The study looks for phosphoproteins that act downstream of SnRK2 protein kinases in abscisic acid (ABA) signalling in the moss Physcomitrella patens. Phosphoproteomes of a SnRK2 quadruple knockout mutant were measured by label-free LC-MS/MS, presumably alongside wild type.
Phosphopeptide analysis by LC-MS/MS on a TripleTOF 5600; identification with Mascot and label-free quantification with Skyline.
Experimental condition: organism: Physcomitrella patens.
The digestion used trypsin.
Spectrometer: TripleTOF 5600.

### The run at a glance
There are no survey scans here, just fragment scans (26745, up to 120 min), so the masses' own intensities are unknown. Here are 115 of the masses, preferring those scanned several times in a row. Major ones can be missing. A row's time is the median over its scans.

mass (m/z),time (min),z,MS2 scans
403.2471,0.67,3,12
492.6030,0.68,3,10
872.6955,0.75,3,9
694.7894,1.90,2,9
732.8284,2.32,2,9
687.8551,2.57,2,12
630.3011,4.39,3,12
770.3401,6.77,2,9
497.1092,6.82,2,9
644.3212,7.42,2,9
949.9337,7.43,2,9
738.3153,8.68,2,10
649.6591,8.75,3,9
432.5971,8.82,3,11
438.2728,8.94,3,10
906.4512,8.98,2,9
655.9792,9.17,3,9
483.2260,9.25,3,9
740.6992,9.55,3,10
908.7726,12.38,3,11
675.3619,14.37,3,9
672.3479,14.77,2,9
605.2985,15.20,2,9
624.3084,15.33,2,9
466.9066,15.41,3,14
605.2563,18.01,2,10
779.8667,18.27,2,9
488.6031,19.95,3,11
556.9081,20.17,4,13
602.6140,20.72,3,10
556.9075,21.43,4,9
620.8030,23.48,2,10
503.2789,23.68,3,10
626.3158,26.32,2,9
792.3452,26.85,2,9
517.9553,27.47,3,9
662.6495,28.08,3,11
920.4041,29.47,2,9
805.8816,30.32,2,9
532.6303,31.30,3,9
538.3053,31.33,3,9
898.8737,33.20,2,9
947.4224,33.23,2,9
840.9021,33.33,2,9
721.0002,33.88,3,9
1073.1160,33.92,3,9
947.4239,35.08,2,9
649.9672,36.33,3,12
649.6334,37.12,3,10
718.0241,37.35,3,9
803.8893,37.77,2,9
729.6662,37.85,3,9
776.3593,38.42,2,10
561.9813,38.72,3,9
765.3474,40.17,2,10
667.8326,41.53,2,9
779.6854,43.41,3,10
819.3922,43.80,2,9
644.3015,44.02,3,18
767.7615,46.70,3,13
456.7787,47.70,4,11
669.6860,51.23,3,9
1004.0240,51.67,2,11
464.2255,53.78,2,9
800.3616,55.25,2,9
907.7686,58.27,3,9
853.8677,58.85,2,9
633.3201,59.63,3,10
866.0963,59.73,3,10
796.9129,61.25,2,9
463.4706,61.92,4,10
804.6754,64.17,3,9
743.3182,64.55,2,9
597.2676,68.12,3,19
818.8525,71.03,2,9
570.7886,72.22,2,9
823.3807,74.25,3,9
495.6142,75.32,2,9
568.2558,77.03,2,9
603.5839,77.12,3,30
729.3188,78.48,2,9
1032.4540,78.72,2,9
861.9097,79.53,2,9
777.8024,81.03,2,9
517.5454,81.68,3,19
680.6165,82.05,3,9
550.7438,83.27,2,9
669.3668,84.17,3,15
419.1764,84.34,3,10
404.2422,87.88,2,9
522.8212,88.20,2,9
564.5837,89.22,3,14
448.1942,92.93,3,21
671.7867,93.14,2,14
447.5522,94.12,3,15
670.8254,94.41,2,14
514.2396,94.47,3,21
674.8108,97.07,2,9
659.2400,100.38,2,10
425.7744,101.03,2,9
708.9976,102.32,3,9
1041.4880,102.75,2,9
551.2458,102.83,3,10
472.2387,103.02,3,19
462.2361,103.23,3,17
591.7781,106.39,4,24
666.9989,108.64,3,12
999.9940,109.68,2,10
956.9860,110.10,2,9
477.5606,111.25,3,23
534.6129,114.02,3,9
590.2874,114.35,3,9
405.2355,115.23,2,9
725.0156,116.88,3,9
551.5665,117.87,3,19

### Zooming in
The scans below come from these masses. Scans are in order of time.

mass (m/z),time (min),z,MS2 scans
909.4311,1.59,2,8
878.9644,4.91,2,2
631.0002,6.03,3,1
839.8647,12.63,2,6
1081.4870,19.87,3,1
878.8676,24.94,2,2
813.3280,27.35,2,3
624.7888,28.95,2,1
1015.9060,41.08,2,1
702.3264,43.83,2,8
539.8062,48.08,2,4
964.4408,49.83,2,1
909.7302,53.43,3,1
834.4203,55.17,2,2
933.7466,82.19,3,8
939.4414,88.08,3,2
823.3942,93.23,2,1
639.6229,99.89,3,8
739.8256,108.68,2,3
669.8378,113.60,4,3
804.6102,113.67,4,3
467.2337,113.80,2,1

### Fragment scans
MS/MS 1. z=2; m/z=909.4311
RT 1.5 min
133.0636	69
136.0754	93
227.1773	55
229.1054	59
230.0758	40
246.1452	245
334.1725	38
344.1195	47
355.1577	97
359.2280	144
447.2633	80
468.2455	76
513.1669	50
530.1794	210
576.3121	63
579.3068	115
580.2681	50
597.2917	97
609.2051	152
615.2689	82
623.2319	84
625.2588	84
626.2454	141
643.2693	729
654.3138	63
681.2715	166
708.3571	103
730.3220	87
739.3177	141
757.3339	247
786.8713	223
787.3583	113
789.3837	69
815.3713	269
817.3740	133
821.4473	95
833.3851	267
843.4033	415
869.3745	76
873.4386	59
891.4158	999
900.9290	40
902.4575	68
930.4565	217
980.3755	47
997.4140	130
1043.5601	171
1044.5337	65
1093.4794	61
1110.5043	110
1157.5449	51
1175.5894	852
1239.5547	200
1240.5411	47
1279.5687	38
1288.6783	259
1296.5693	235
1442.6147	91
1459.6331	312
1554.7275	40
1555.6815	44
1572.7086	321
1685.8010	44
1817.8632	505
Match: NNDGELPEQLEGYLIN - 99%
Peak identities: imm Y = 136.0754, int. LI = 227.1773, int. ND = 230.0758, y2 = 246.1452, b3 = 344.1195, y3 = 359.2280, int. GYLI = 447.2633, int. LPEQ = 468.2455, b5 = 530.1794, y5 = 579.3068, int. PEQLE = 597.2917, a6 = 615.2689, b6-H2O = 625.2588, b6-NH3 = 626.2454, b6 = 643.2693, int. PEQLEG = 654.3138, y6 = 708.3571, y7 = 821.4473, b8 = 869.3745, prec-NH3(2+) = 900.9290, b9 = 997.4140, b10-NH3 = 1093.4794, b10 = 1110.5043, y10 = 1175.5894, b11 = 1239.5547, y11 = 1288.6783, b12 = 1296.5693, b13-NH3 = 1442.6147, b13 = 1459.6331, b14-H2O = 1554.7275, b14-NH3 = 1555.6815, b14 = 1572.7086, b15 = 1685.8010, prec = 1817.8632

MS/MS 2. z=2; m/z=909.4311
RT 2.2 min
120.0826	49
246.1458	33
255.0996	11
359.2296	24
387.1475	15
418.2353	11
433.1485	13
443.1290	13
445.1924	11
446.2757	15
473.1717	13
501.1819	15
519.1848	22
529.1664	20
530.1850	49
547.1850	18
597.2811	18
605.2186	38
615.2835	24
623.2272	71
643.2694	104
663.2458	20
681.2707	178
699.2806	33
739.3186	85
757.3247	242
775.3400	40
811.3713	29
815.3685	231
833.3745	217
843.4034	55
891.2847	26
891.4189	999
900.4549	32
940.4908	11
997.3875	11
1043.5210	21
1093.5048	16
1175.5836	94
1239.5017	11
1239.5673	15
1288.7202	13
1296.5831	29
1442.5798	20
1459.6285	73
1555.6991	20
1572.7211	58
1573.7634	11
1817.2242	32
Same precursor as scan 1. Recurring here: that scan's b5, b6, b12, b13, b14, y2, y3 and y10.
Match: NNDGELPEQLEGYLIN - 90%
Peak identities: y2 = 246.1458, y3 = 359.2296, b5 = 530.1850, b6 = 643.2694, y10 = 1175.5836, b12 = 1296.5831, b13 = 1459.6285, b14-NH3 = 1555.6991, b14 = 1572.7211

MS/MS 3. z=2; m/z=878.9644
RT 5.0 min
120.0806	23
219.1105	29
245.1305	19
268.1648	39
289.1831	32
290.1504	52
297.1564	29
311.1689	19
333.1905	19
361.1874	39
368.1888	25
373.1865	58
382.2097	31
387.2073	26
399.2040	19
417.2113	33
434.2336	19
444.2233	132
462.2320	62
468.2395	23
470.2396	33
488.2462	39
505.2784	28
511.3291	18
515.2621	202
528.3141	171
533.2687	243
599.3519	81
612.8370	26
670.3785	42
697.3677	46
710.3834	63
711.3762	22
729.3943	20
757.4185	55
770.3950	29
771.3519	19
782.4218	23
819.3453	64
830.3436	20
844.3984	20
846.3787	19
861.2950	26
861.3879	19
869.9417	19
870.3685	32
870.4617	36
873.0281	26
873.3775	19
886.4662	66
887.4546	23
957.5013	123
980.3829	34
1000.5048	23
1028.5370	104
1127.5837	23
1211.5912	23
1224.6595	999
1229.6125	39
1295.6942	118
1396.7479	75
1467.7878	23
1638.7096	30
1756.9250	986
Match: FAAATAPVAAESAAPAAAAK - 99%
Peak identities: imm F = 120.0806, b2 = 219.1105, int. APV = 268.1648, y3 = 289.1831, b3 = 290.1504, int. AAPA = 311.1689, a4 = 333.1905, b4 = 361.1874, int. PAAAA = 382.2097, b5-H2O = 444.2233, b5 = 462.2320, y11-H2O(2+) = 470.2396, a6 = 505.2784, b6-H2O = 515.2621, y6 = 528.3141, b6 = 533.2687, y7 = 599.3519, y14(2+) = 612.8370, y8 = 670.3785, b8-H2O = 711.3762, b8 = 729.3943, y9 = 757.4185, b9-H2O = 782.4218, prec-NH3(2+) = 870.4617, y10 = 886.4662, y11 = 957.5013, b11 = 1000.5048, y12 = 1028.5370, y13 = 1127.5837, b14-H2O = 1211.5912, y14 = 1224.6595, b14 = 1229.6125, y15 = 1295.6942, y16 = 1396.7479, y17 = 1467.7878, prec = 1756.9250

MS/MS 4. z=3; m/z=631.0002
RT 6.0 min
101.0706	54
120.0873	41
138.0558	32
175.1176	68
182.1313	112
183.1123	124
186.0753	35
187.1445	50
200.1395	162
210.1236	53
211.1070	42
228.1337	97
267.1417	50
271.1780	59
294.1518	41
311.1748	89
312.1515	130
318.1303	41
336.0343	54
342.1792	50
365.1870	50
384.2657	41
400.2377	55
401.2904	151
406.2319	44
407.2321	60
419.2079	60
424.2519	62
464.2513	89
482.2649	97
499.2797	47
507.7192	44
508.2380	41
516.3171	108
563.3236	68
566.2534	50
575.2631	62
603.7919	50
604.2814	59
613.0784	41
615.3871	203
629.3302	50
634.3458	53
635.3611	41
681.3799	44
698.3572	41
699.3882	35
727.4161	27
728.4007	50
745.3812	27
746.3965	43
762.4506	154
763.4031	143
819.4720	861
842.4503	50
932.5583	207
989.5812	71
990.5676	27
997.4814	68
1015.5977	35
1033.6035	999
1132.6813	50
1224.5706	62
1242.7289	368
Match: VNQIGSVTESIEAVVM[Oxidation]AK - 90%
Peak identities: imm Q = 101.0706, y2-H2O = 200.1395, b3 = 342.1792, y3 = 365.1870, y4 = 464.2513, y9(2+) = 482.2649, y5 = 563.3236, y7 = 763.4031
Probable co-eluting peptide: QVTLGFVDLLR, 2+, precursor 630.87. Ions: y1 = 175.1176, b2 = 228.1337, y3 = 401.2904, y4 = 516.3171, y5 = 615.3871, y6 = 762.4506, y7 = 819.4720, y8 = 932.5583, y9 = 1033.6035, y10 = 1132.6813

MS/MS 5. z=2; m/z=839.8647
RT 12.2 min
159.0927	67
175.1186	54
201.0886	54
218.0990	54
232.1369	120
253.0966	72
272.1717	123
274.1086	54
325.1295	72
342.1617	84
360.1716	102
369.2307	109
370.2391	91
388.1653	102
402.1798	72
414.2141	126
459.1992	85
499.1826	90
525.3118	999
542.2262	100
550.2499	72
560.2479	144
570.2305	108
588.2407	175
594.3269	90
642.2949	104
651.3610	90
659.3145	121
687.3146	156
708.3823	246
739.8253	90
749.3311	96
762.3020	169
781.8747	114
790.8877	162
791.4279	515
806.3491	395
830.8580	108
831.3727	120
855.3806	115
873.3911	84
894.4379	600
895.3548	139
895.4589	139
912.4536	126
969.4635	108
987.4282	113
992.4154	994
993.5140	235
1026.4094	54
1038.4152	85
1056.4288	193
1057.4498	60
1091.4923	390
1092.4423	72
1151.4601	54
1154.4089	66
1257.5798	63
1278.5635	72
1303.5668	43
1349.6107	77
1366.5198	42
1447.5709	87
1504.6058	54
Match: AESGGWVGEGGS[Phospho]PPVGR - 99%
Peak identities: imm W = 159.0927, y1 = 175.1186, b2 = 201.0886, y2 = 232.1369, y9-H2O(2+) = 459.1992, y5 = 525.3118, a6 = 560.2479, b6-H2O = 570.2305, b6 = 588.2407, y6-H3PO4 = 594.3269, y7-H3PO4 = 651.3610, a7 = 659.3145, b7 = 687.3146, y8-H3PO4 = 708.3823, y15(2+) = 739.8253, y7 = 749.3311, prec-H3PO4(2+) = 790.8877, y8 = 806.3491, prec-H2O(2+) = 830.8580, b9 = 873.3911, y10-H3PO4 = 894.4379, b11 = 987.4282, y10 = 992.4154, y11-H3PO4 = 993.5140, b12-H3PO4 = 1056.4288, y11 = 1091.4923, b12 = 1154.4089, b15-H3PO4 = 1349.6107, b15 = 1447.5709, b16 = 1504.6058

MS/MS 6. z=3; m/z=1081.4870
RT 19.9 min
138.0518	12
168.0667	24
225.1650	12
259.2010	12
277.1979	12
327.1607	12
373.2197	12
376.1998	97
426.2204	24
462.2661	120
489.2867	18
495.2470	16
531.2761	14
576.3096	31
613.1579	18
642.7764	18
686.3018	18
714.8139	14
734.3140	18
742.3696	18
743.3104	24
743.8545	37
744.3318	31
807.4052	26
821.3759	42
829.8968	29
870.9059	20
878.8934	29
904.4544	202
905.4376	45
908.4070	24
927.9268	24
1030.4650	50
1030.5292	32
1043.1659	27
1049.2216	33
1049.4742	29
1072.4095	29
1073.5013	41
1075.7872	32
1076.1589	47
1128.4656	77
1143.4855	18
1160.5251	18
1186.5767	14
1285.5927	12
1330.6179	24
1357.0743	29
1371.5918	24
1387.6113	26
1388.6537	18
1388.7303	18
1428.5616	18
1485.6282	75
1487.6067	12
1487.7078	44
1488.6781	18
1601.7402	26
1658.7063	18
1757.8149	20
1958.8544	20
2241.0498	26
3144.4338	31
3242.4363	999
Match: TGSSVVGNHSFSNNVNGVGGSGVGS[Phospho]PGSSSISNR - 98%
Peak identities: y3 = 376.1998, y4 = 489.2867, b6 = 531.2761, y5 = 576.3096, y13(2+) = 642.7764, y14(2+) = 686.3018, y15(2+) = 714.8139, y16-H2O(2+) = 734.3140, y16(2+) = 743.3104, y17-H3PO4(2+) = 743.8545, y8 = 807.4052, y18(2+) = 821.3759, b18-NH3(2+) = 870.9059, y9 = 904.4544, b10-H2O = 908.4070, y20(2+) = 927.9268, b23-NH3(2+) = 1049.4742, b11 = 1073.5013, y11 = 1128.4656, b12-NH3 = 1143.4855, b12 = 1160.5251, y13-H3PO4 = 1186.5767, y15-H3PO4 = 1330.6179, y14 = 1371.5918, y16 = 1485.6282, b15 = 1487.7078, b16 = 1601.7402, b18 = 1757.8149, b25-H3PO4 = 2241.0498, prec = 3242.4363

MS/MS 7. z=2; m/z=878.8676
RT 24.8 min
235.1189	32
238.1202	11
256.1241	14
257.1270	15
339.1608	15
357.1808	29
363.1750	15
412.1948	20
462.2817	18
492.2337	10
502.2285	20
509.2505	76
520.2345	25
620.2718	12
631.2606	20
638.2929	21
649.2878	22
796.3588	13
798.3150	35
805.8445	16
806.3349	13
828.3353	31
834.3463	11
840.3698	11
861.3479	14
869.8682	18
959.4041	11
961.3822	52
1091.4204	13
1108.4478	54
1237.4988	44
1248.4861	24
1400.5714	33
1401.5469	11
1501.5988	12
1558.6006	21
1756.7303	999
Match: TPGTYEFYC[Carbamidomethyl]EPHQGA - 99%
Peak identities: b3-H2O = 238.1202, b3 = 256.1241, y3-H2O = 257.1270, b4-H2O = 339.1608, b4 = 357.1808, int. PHQ = 363.1750, y4 = 412.1948, b5-H2O = 502.2285, y5 = 509.2505, b5 = 520.2345, y6-H2O = 620.2718, b6-H2O = 631.2606, y6 = 638.2929, b6 = 649.2878, b7 = 796.3588, y7 = 798.3150, b13(2+) = 805.8445, y14(2+) = 828.3353, b14(2+) = 834.3463, prec-H2O(2+) = 869.8682, b8 = 959.4041, y8 = 961.3822, y9-NH3 = 1091.4204, y9 = 1108.4478, y10 = 1237.4988, b10 = 1248.4861, y11 = 1400.5714, y12 = 1501.5988, y13 = 1558.6006, prec = 1756.7303

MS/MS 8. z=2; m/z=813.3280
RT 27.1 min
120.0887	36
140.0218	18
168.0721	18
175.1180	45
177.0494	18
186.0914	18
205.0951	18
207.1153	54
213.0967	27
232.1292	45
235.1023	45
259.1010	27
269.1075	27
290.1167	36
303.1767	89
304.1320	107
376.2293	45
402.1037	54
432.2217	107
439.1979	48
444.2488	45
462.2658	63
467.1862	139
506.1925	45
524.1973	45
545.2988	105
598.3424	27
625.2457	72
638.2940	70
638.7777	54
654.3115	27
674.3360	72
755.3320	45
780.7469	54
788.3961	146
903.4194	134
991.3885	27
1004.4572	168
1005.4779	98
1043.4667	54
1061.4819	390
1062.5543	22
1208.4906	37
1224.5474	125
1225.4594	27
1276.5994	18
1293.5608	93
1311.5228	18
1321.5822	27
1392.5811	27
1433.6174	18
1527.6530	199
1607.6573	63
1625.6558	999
Match: SFS[Phospho]YGTDNELEAGR - 95% / S[Phospho]FSYGTDNELEAGR - 5%
The fragments leave the site open.
Peak identities, assuming the first: y1 = 175.1180, a2 = 207.1153, y3 = 303.1767, b3-H3PO4 = 304.1320, b3 = 402.1037, y4 = 432.2217, b4-H3PO4 = 467.1862, y5 = 545.2988, y6 = 674.3360, y7 = 788.3961, y8 = 903.4194, y9 = 1004.4572, y10-H2O = 1043.4667, y10 = 1061.4819, y11 = 1224.5474, y12-H3PO4 = 1293.5608

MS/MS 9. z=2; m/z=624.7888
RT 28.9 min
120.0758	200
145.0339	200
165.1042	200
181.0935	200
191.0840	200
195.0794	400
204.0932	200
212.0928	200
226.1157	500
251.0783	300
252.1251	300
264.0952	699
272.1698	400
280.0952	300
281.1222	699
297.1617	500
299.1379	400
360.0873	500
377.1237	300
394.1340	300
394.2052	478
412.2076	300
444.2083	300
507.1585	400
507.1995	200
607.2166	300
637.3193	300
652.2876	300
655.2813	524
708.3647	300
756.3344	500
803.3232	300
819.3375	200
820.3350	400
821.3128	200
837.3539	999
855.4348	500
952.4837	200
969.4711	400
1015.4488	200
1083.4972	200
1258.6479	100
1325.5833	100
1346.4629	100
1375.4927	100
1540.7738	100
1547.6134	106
Match: NPSLPQAFNNM[Oxidation] - 99%
Peak identities: b2-NH3 = 195.0794, y2 = 280.0952, b3-H2O = 281.1222, b3 = 299.1379, y3 = 394.1340, b4-H2O = 394.2052, b6 = 637.3193, b7 = 708.3647, y7-NH3 = 820.3350, y7 = 837.3539, b8 = 855.4348, b9 = 969.4711

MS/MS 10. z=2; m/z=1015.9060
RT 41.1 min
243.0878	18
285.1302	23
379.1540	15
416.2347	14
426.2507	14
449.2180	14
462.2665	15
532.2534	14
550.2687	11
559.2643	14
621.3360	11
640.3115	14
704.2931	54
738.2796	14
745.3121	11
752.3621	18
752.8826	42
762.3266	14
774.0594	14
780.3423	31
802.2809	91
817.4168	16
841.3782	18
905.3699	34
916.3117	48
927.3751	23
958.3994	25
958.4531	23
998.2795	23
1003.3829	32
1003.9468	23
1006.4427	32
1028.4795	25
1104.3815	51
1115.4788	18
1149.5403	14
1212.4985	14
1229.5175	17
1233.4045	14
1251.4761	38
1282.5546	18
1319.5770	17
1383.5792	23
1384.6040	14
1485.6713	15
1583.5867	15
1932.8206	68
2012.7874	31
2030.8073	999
Match: YGLDTTEFTSNPSES[Phospho]M[Oxidation]R - 55% / YGLDTTEFTSNPS[Phospho]ESM[Oxidation]R - 30%
The fragments leave the site open.
Peak identities, assuming the first: y6-H3PO4 = 704.2931, y6-CH4SO = 738.2796, b7-H2O = 762.3266, b7 = 780.3423, y6 = 802.2809, y8-H3PO4 = 905.3699, y7 = 916.3117, y9-H3PO4 = 1006.4427, y9 = 1104.3815, b10 = 1115.4788, b11-NH3 = 1212.4985, b11 = 1229.5175, y10 = 1251.4761, y11-H3PO4 = 1282.5546, y12-H3PO4 = 1383.5792

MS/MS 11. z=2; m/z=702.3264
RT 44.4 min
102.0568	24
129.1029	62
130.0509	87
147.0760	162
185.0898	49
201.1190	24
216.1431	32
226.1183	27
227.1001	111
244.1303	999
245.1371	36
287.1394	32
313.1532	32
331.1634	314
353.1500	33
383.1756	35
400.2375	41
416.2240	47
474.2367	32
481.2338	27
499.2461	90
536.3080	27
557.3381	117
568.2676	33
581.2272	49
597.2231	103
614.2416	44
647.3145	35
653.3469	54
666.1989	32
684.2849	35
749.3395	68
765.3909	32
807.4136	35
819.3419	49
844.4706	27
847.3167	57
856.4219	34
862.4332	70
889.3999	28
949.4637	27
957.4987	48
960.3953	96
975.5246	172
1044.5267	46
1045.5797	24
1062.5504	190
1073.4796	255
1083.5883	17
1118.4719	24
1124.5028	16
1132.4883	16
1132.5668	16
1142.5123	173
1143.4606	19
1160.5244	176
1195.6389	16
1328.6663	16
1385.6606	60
Match: SKS[Phospho]DVSYLLSPQ - 55% / S[Phospho]KSDVSYLLSPQ - 40%
The fragments leave the site open.
Peak identities, assuming the first: y1-NH3 = 130.0509, y1 = 147.0760, int. SP = 185.0898, y2-H2O = 226.1183, y2-NH3 = 227.1001, y2 = 244.1303, y3-H2O = 313.1532, y3 = 331.1634, b5-H3PO4 = 499.2461, y5 = 557.3381, b5 = 597.2231, prec-H3PO4(2+) = 653.3469, b7-H3PO4 = 749.3395, y7 = 807.4136, b7 = 847.3167, b8-H3PO4 = 862.4332, b8 = 960.3953, b9-H3PO4 = 975.5246, b10-H3PO4 = 1062.5504, b9 = 1073.4796, b10-H2O = 1142.5123, b10 = 1160.5244

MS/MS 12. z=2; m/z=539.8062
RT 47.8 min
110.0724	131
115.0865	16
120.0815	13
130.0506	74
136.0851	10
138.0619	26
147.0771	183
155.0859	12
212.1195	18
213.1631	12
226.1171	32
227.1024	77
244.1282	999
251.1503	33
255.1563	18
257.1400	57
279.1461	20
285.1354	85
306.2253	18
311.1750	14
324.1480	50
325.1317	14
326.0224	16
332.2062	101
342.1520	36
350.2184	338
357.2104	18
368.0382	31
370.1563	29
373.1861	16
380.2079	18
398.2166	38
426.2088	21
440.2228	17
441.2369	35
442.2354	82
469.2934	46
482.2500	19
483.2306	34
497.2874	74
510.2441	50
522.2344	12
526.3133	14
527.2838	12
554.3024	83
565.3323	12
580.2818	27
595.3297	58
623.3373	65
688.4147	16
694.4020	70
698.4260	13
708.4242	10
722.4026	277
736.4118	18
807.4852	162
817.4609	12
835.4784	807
Match: VLHFGPAIPQ - 99%
Peak identities: imm H = 110.0724, imm F = 120.0815, y1-NH3 = 130.0506, y1 = 147.0771, b2 = 213.1631, y2-H2O = 226.1171, y2-NH3 = 227.1024, y2 = 244.1282, int. LH = 251.1503, int. HF-CO = 257.1400, int. HF = 285.1354, b3-H2O = 332.2062, b3 = 350.2184, y3 = 357.2104, int. FGPA = 373.1861, int. LHF = 398.2166, a4 = 469.2934, b4 = 497.2874, a5 = 526.3133, b5 = 554.3024, a7 = 694.4020, b7 = 722.4026, a8 = 807.4852, b8-H2O = 817.4609, b8 = 835.4784

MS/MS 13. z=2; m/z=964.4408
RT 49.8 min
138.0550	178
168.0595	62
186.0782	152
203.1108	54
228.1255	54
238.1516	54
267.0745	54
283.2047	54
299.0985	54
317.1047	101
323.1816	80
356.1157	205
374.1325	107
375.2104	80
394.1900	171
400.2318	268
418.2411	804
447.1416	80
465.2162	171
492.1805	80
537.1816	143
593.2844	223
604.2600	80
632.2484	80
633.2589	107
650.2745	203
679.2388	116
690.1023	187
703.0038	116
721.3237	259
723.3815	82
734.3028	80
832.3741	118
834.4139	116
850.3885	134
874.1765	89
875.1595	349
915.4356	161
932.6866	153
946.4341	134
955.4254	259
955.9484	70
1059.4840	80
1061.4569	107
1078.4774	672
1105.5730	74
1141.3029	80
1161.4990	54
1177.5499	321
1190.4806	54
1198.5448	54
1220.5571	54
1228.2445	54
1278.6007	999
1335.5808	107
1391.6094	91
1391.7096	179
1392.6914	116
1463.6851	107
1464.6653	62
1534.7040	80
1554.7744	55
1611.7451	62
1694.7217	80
Match: DNSGYLTVDELQQAC[Carbamidomethyl]SK - 99%
Peak identities: b3-H2O = 299.0985, b3 = 317.1047, b4-H2O = 356.1157, b4 = 374.1325, y4 = 465.2162, b6-NH3 = 633.2589, b6 = 650.2745, y6 = 721.3237, b7-NH3 = 734.3028, b8-H2O = 832.3741, y7 = 834.4139, b8 = 850.3885, y8-NH3 = 946.4341, prec-H2O(2+) = 955.4254, y9-NH3 = 1061.4569, y9 = 1078.4774, y10 = 1177.5499, y11 = 1278.6007, b12 = 1335.5808, y12 = 1391.7096, b13 = 1463.6851, b14 = 1534.7040, y13 = 1554.7744, y14 = 1611.7451, b15 = 1694.7217

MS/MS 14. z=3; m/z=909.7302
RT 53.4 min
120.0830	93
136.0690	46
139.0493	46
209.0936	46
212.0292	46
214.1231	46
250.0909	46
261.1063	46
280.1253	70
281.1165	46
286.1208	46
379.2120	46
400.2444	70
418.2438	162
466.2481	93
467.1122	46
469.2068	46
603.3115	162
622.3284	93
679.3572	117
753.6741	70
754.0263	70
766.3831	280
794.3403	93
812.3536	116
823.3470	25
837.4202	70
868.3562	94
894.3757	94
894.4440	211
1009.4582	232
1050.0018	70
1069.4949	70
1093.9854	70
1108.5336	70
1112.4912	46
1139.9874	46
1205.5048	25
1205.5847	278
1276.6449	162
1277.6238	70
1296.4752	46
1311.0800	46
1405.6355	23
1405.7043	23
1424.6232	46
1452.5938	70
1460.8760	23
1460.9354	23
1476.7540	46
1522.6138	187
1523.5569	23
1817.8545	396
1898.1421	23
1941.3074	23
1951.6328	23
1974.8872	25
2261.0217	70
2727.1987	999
Match: LNSFS[Phospho]PAAMHDAEAPVDGASGGVYQR - 70% / LNS[Phospho]FSPAAMHDAEAPVDGASGGVYQR - 20%
The fragments leave the site open.
Peak identities, assuming the first: imm F = 120.0830, y3 = 466.2481, y5 = 622.3284, y6 = 679.3572, y7 = 766.3831, y8 = 837.4202, b8 = 868.3562, y9 = 894.4440, y10 = 1009.4582, y21(2+) = 1050.0018, y11 = 1108.5336, y12 = 1205.5847, y13 = 1276.6449, b14-H3PO4 = 1424.6232, b14 = 1522.6138, prec = 2727.1987

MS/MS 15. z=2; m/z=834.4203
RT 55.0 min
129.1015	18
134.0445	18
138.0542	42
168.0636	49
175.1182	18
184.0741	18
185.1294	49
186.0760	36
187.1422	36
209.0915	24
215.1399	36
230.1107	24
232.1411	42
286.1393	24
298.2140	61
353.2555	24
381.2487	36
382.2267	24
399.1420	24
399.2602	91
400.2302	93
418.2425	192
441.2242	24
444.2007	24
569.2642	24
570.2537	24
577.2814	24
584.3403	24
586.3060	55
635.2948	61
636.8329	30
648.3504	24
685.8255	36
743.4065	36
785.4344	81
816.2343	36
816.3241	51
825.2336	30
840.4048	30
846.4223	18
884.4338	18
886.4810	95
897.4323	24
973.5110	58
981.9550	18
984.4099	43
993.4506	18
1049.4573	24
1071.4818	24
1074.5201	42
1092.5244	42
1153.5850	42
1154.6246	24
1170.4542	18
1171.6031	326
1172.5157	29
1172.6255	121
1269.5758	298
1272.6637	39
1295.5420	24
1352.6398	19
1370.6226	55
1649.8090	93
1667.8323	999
Match: LALTPTSSGASLGLS[Phospho]GR - 85% / LALTPTSSGAS[Phospho]LGLSGR - 10%
The fragments leave the site open.
Peak identities, assuming the first: y1 = 175.1182, b2 = 185.1294, int. LT = 215.1399, y2 = 232.1411, int. PTS = 286.1393, b3 = 298.2140, b4-H2O = 381.2487, y3 = 399.1420, b4 = 399.2602, y9-H3PO4(2+) = 400.2302, y6-H3PO4 = 584.3403, y13-H3PO4(2+) = 586.3060, y13(2+) = 635.2948, y14-H3PO4(2+) = 636.8329, y14(2+) = 685.8255, prec-H3PO4(2+) = 785.4344, y8 = 840.4048, y10-H3PO4 = 886.4810, y9 = 897.4323, y11-H3PO4 = 973.5110, y11 = 1071.4818, y13-H3PO4 = 1171.6031, y12 = 1172.5157, y13 = 1269.5758, y14-H3PO4 = 1272.6637, y14-H2O = 1352.6398, y14 = 1370.6226, prec = 1667.8323

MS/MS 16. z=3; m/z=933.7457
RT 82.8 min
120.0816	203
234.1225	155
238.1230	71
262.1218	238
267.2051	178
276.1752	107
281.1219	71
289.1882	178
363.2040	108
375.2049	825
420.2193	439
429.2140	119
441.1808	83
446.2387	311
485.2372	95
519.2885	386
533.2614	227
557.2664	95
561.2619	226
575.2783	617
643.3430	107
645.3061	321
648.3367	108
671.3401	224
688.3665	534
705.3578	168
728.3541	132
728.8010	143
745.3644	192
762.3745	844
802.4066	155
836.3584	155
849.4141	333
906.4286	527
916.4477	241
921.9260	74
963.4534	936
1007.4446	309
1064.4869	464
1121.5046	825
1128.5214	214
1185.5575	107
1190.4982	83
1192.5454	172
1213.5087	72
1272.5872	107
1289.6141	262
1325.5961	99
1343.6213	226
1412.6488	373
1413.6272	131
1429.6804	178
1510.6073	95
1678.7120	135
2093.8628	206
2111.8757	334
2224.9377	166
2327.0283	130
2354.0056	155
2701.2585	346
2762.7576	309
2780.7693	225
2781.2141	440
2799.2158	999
Match: NFLAELGGGGPDGSAS[Phospho]PAGTGGSGGEVGSTR - 95%
Peak identities: imm F = 120.0816, a2 = 234.1225, b2 = 262.1218, y3 = 363.2040, b3 = 375.2049, y4 = 420.2193, b4-NH3 = 429.2140, b4 = 446.2387, y5 = 519.2885, b5-H2O = 557.2664, y13(2+) = 561.2619, b5 = 575.2783, y15(2+) = 645.3061, y6 = 648.3367, b6-NH3 = 671.3401, b6 = 688.3665, y7 = 705.3578, b7-NH3 = 728.3541, y16(2+) = 728.8010, y8 = 762.3745, b8 = 802.4066, y19(2+) = 836.3584, y9 = 849.4141, y10 = 906.4286, b10 = 916.4477, y22-H3PO4(2+) = 921.9260, y11 = 963.4534, y25-H3PO4(2+) = 1007.4446, y12 = 1064.4869, y13 = 1121.5046, b12 = 1128.5214, b13 = 1185.5575, y14 = 1192.5454, b14 = 1272.5872, y15 = 1289.6141, b15-H2O = 1325.5961, b15 = 1343.6213, b16-H3PO4 = 1412.6488, y17-H3PO4 = 1429.6804, b16 = 1510.6073, b18 = 1678.7120, y25-H2O = 2093.8628, y25 = 2111.8757, y26 = 2224.9377, y28-H3PO4 = 2327.0283, y27 = 2354.0056, prec = 2799.2158

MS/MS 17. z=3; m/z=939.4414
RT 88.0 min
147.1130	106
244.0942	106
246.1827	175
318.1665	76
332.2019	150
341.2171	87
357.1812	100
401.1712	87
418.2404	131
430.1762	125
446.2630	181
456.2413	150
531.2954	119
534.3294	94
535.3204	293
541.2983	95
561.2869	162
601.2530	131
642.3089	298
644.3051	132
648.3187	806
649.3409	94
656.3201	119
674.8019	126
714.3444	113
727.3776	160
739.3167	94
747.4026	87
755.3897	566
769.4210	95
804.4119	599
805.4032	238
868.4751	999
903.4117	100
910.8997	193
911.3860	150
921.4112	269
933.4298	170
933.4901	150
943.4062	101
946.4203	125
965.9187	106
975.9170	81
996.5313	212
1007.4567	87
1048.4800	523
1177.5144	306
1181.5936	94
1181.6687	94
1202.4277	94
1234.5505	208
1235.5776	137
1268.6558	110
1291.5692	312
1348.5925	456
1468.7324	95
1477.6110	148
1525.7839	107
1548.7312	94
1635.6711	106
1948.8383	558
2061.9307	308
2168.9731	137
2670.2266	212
Match: GALDVDALIGANASAEGGGEDEGVSDEAVK - 99%
Peak identities: y1 = 147.1130, int. EGG = 244.0942, y2 = 246.1827, b4 = 357.1812, y4 = 446.2630, b5 = 456.2413, y5 = 561.2869, b7 = 642.3089, y6 = 648.3187, y14(2+) = 674.8019, y15(2+) = 739.3167, y7 = 747.4026, b8 = 755.3897, y8 = 804.4119, b9 = 868.4751, y19(2+) = 910.8997, prec-H2O(3+) = 933.4298, y20(2+) = 946.4203, y21-H2O(2+) = 965.9187, b11 = 996.5313, y10 = 1048.4800, y11 = 1177.5144, b13 = 1181.5936, y12 = 1234.5505, b14 = 1268.6558, y13 = 1291.5692, y14 = 1348.5925, b16 = 1468.7324, y15 = 1477.6110, y17 = 1635.6711, y21 = 1948.8383, y22 = 2061.9307, b24 = 2168.9731, b29 = 2670.2266

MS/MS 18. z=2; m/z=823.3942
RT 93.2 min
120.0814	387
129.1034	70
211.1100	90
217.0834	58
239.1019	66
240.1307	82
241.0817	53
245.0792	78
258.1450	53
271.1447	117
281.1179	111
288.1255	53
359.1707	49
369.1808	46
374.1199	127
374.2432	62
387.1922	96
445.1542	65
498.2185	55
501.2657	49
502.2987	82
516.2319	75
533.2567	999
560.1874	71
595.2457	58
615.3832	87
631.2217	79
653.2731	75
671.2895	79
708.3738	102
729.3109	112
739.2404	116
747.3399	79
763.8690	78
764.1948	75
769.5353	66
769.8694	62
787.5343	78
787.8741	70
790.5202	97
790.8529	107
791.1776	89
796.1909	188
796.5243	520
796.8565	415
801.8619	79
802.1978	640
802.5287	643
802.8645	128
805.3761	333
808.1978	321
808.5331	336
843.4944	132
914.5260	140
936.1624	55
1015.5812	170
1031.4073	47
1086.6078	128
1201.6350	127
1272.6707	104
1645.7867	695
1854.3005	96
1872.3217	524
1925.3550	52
Match: DEEADATADLLQNLK - 90%
Peak identities: y1-H2O = 129.1034, a2 = 217.0834, b2 = 245.0792, b3 = 374.1199, y3 = 374.2432, b4 = 445.1542, y4 = 502.2987, b5 = 560.1874, y5 = 615.3832, b6 = 631.2217, y7 = 843.4944, y8 = 914.5260, y9 = 1015.5812, b10 = 1031.4073, y10 = 1086.6078, y11 = 1201.6350, y12 = 1272.6707, prec = 1645.7867

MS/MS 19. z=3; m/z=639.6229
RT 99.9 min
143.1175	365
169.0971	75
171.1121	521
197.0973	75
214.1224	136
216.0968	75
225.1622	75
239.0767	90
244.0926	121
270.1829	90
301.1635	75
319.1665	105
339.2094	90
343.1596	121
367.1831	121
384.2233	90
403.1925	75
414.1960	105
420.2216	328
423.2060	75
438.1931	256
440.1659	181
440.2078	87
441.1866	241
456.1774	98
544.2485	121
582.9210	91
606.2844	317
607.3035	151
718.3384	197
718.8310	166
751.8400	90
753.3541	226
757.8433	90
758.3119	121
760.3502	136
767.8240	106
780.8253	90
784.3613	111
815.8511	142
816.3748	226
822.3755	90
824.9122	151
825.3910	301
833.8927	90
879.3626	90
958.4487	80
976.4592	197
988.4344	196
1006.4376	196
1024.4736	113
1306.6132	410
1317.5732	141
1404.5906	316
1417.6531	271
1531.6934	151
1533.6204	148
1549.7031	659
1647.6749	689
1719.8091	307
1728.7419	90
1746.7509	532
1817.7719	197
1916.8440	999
Match: VAVNESGRPSS[Phospho]FGETSGR - 65% / VAVNES[Phospho]GRPSSFGETSGR - 25% / VAVNESGRPS[Phospho]SFGETSGR - 10%
The fragments leave the site open.
Peak identities, assuming the first: a2 = 143.1175, b2 = 171.1121, int. NE-CO = 216.0968, int. NE = 244.0926, b3 = 270.1829, y3-H2O = 301.1635, y3 = 319.1665, int. VNE = 343.1596, b4 = 384.2233, y4-NH3 = 403.1925, int. AVNE = 414.1960, y4 = 420.2216, y16(3+) = 582.9210, y6 = 606.2844, b12-H3PO4(2+) = 607.3035, y14-H3PO4(2+) = 718.3384, y7 = 753.3541, y14-H2O(2+) = 758.3119, y8-H3PO4 = 822.3755, y13-H3PO4 = 1306.6132, y12 = 1317.5732, y13 = 1404.5906, y14 = 1533.6204, y15-H3PO4 = 1549.7031, y15 = 1647.6749, y17-H3PO4 = 1719.8091, y16-H2O = 1728.7419, y16 = 1746.7509, y17 = 1817.7719, prec = 1916.8440

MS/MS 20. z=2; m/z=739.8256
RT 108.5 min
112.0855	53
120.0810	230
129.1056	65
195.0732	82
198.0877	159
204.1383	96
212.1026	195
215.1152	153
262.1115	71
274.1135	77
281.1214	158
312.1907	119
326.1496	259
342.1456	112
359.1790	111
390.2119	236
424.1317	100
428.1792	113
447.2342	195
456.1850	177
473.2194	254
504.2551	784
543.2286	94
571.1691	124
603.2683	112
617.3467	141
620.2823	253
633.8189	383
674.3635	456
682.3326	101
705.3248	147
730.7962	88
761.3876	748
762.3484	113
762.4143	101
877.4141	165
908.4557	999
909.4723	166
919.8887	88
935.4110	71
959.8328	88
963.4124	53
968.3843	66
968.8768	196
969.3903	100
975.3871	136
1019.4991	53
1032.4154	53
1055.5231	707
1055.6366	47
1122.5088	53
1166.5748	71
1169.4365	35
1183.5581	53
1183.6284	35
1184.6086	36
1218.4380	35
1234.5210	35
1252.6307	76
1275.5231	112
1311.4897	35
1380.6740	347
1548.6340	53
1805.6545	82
Match: GGT[Phospho]QFFSGIGGWGK - 99%
Peak identities: imm F = 120.0810, b3-H3PO4 = 198.0877, y2 = 204.1383, b4-H3PO4 = 326.1496, y3 = 390.2119, y4 = 447.2342, b5-H3PO4 = 473.2194, y5 = 504.2551, y6 = 617.3467, b6-H3PO4 = 620.2823, y12-H3PO4(2+) = 633.8189, y7 = 674.3635, y8 = 761.3876, b9-H3PO4 = 877.4141, y9 = 908.4557, b9 = 975.3871, b10 = 1032.4154, y10 = 1055.5231, y11-NH3 = 1166.5748, b12 = 1275.5231

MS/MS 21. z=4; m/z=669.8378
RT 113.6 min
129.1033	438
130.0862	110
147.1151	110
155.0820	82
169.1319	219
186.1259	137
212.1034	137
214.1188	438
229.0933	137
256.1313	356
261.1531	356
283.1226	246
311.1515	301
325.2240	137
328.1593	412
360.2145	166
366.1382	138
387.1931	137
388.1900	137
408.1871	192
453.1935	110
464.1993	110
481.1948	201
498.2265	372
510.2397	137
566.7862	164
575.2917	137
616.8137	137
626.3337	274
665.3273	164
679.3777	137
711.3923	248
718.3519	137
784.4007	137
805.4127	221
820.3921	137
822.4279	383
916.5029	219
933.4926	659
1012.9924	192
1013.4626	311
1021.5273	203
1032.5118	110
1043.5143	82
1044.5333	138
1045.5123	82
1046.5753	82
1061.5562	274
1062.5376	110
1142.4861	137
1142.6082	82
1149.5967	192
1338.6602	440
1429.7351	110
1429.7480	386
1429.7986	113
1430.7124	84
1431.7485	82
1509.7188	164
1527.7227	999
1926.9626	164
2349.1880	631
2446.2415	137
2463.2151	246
Match: GGVNPVKPGTNQPGTLQGGGT[Phospho]RYVGGK - 85%
Peak identities: y1-H2O = 129.1033, y1-NH3 = 130.0862, y1 = 147.1151, int. PG = 155.0820, a3 = 186.1259, int. NP = 212.1034, b3 = 214.1188, y3 = 261.1531, int. PVK = 325.2240, b4 = 328.1593, b5-NH3 = 408.1871, int. PGTNQ = 498.2265, b12-NH3(2+) = 566.7862, prec-H2O(4+) = 665.3273, y6 = 679.3777, y21(3+) = 718.3519, y10-H3PO4 = 933.4926, y20(2+) = 1012.9924, y10-H2O = 1013.4626, b11 = 1021.5273, y11-H3PO4 = 1061.5562, y11-NH3 = 1142.4861, b12 = 1149.5967, prec(2+) = 1338.6602, y15-H3PO4 = 1429.7480, y15-H2O = 1509.7188, y15 = 1527.7227, y20-H3PO4 = 1926.9626, y23 = 2349.1880, y24 = 2463.2151

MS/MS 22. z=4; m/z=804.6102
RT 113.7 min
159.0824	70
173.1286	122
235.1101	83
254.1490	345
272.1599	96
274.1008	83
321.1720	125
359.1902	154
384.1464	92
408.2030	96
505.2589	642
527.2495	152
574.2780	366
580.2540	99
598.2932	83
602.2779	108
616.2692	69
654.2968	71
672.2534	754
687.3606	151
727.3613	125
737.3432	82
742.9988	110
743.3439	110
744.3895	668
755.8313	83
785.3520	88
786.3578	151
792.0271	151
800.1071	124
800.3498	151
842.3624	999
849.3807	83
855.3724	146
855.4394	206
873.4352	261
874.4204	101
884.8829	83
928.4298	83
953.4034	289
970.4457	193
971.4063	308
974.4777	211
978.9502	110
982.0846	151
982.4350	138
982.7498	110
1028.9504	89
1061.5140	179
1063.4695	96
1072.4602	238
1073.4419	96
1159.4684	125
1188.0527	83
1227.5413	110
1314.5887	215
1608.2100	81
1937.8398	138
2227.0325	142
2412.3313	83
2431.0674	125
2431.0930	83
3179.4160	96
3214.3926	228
Match: ASISGEAGGEPHLHQNPDGTTSTEGIS[Phospho]PSSSK - 90%
Peak identities: b3-H2O = 254.1490, b3 = 272.1599, int. SGE = 274.1008, y3 = 321.1720, b4 = 359.1902, y4 = 408.2030, y5 = 505.2589, b6-H2O = 527.2495, y6-H3PO4 = 574.2780, y11(2+) = 580.2540, b7-H2O = 598.2932, y6 = 672.2534, y7-H3PO4 = 687.3606, int. PHLHQN = 727.3613, y8-H3PO4 = 744.3895, y7 = 785.3520, y22(3+) = 786.3578, b24(3+) = 792.0271, prec-H2O(4+) = 800.1071, prec-NH3(4+) = 800.3498, y8 = 842.3624, y9-H3PO4 = 873.4352, y9-H2O = 953.4034, y9 = 971.4063, y10-H3PO4 = 974.4777, y29(3+) = 982.0846, b21(2+) = 1028.9504, y11-H3PO4 = 1061.5140, b22-H2O(2+) = 1063.4695, y10 = 1072.4602, y11 = 1159.4684, prec(2+) = 1608.2100, b20-H2O = 1937.8398, b23-H2O = 2227.0325, b25 = 2431.0674

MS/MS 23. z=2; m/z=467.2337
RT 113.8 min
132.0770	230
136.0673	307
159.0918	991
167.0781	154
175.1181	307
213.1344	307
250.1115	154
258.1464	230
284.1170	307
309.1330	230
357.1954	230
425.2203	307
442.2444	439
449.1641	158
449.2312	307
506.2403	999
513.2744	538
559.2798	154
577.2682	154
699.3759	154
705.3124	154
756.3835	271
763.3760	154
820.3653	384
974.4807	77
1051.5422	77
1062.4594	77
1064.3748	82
Match: LGWAPSM[Oxidation]R - 95%
Peak identities: imm W = 159.0918, y1 = 175.1181, b3 = 357.1954, y4 = 506.2403, y5-CH4SO = 513.2744, y5 = 577.2682, y7 = 820.3653

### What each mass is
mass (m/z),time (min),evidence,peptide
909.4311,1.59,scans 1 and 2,NNDGELPEQLEGYLIN
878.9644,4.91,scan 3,FAAATAPVAAESAAPAAAAK
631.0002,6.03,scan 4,VNQIGSVTESIEAVVM[Oxidation]AK
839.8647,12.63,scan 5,AESGGWVGEGGS[Phospho]PPVGR
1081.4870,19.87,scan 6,TGSSVVGNHSFSNNVNGVGGSGVGS[Phospho]PGSSSISNR
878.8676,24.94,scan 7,TPGTYEFYC[Carbamidomethyl]EPHQGA
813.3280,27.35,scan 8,SFS[Phospho]YGTDNELEAGR (site uncertain)
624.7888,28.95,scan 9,NPSLPQAFNNM[Oxidation]
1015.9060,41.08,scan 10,YGLDTTEFTSNPSES[Phospho]M[Oxidation]R (site uncertain)
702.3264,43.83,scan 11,SKS[Phospho]DVSYLLSPQ (site uncertain)
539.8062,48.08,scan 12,VLHFGPAIPQ
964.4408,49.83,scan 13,DNSGYLTVDELQQAC[Carbamidomethyl]SK
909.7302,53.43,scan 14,LNSFS[Phospho]PAAMHDAEAPVDGASGGVYQR (site uncertain)
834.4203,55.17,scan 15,LALTPTSSGASLGLS[Phospho]GR (site uncertain)
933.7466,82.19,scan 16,NFLAELGGGGPDGSAS[Phospho]PAGTGGSGGEVGSTR
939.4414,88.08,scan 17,GALDVDALIGANASAEGGGEDEGVSDEAVK
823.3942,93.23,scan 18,DEEADATADLLQNLK
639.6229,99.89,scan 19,VAVNESGRPSS[Phospho]FGETSGR (site uncertain)
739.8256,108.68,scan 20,GGT[Phospho]QFFSGIGGWGK
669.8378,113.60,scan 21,GGVNPVKPGTNQPGTLQGGGT[Phospho]RYVGGK
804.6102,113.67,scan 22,ASISGEAGGEPHLHQNPDGTTSTEGIS[Phospho]PSSSK
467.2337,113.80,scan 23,LGWAPSM[Oxidation]R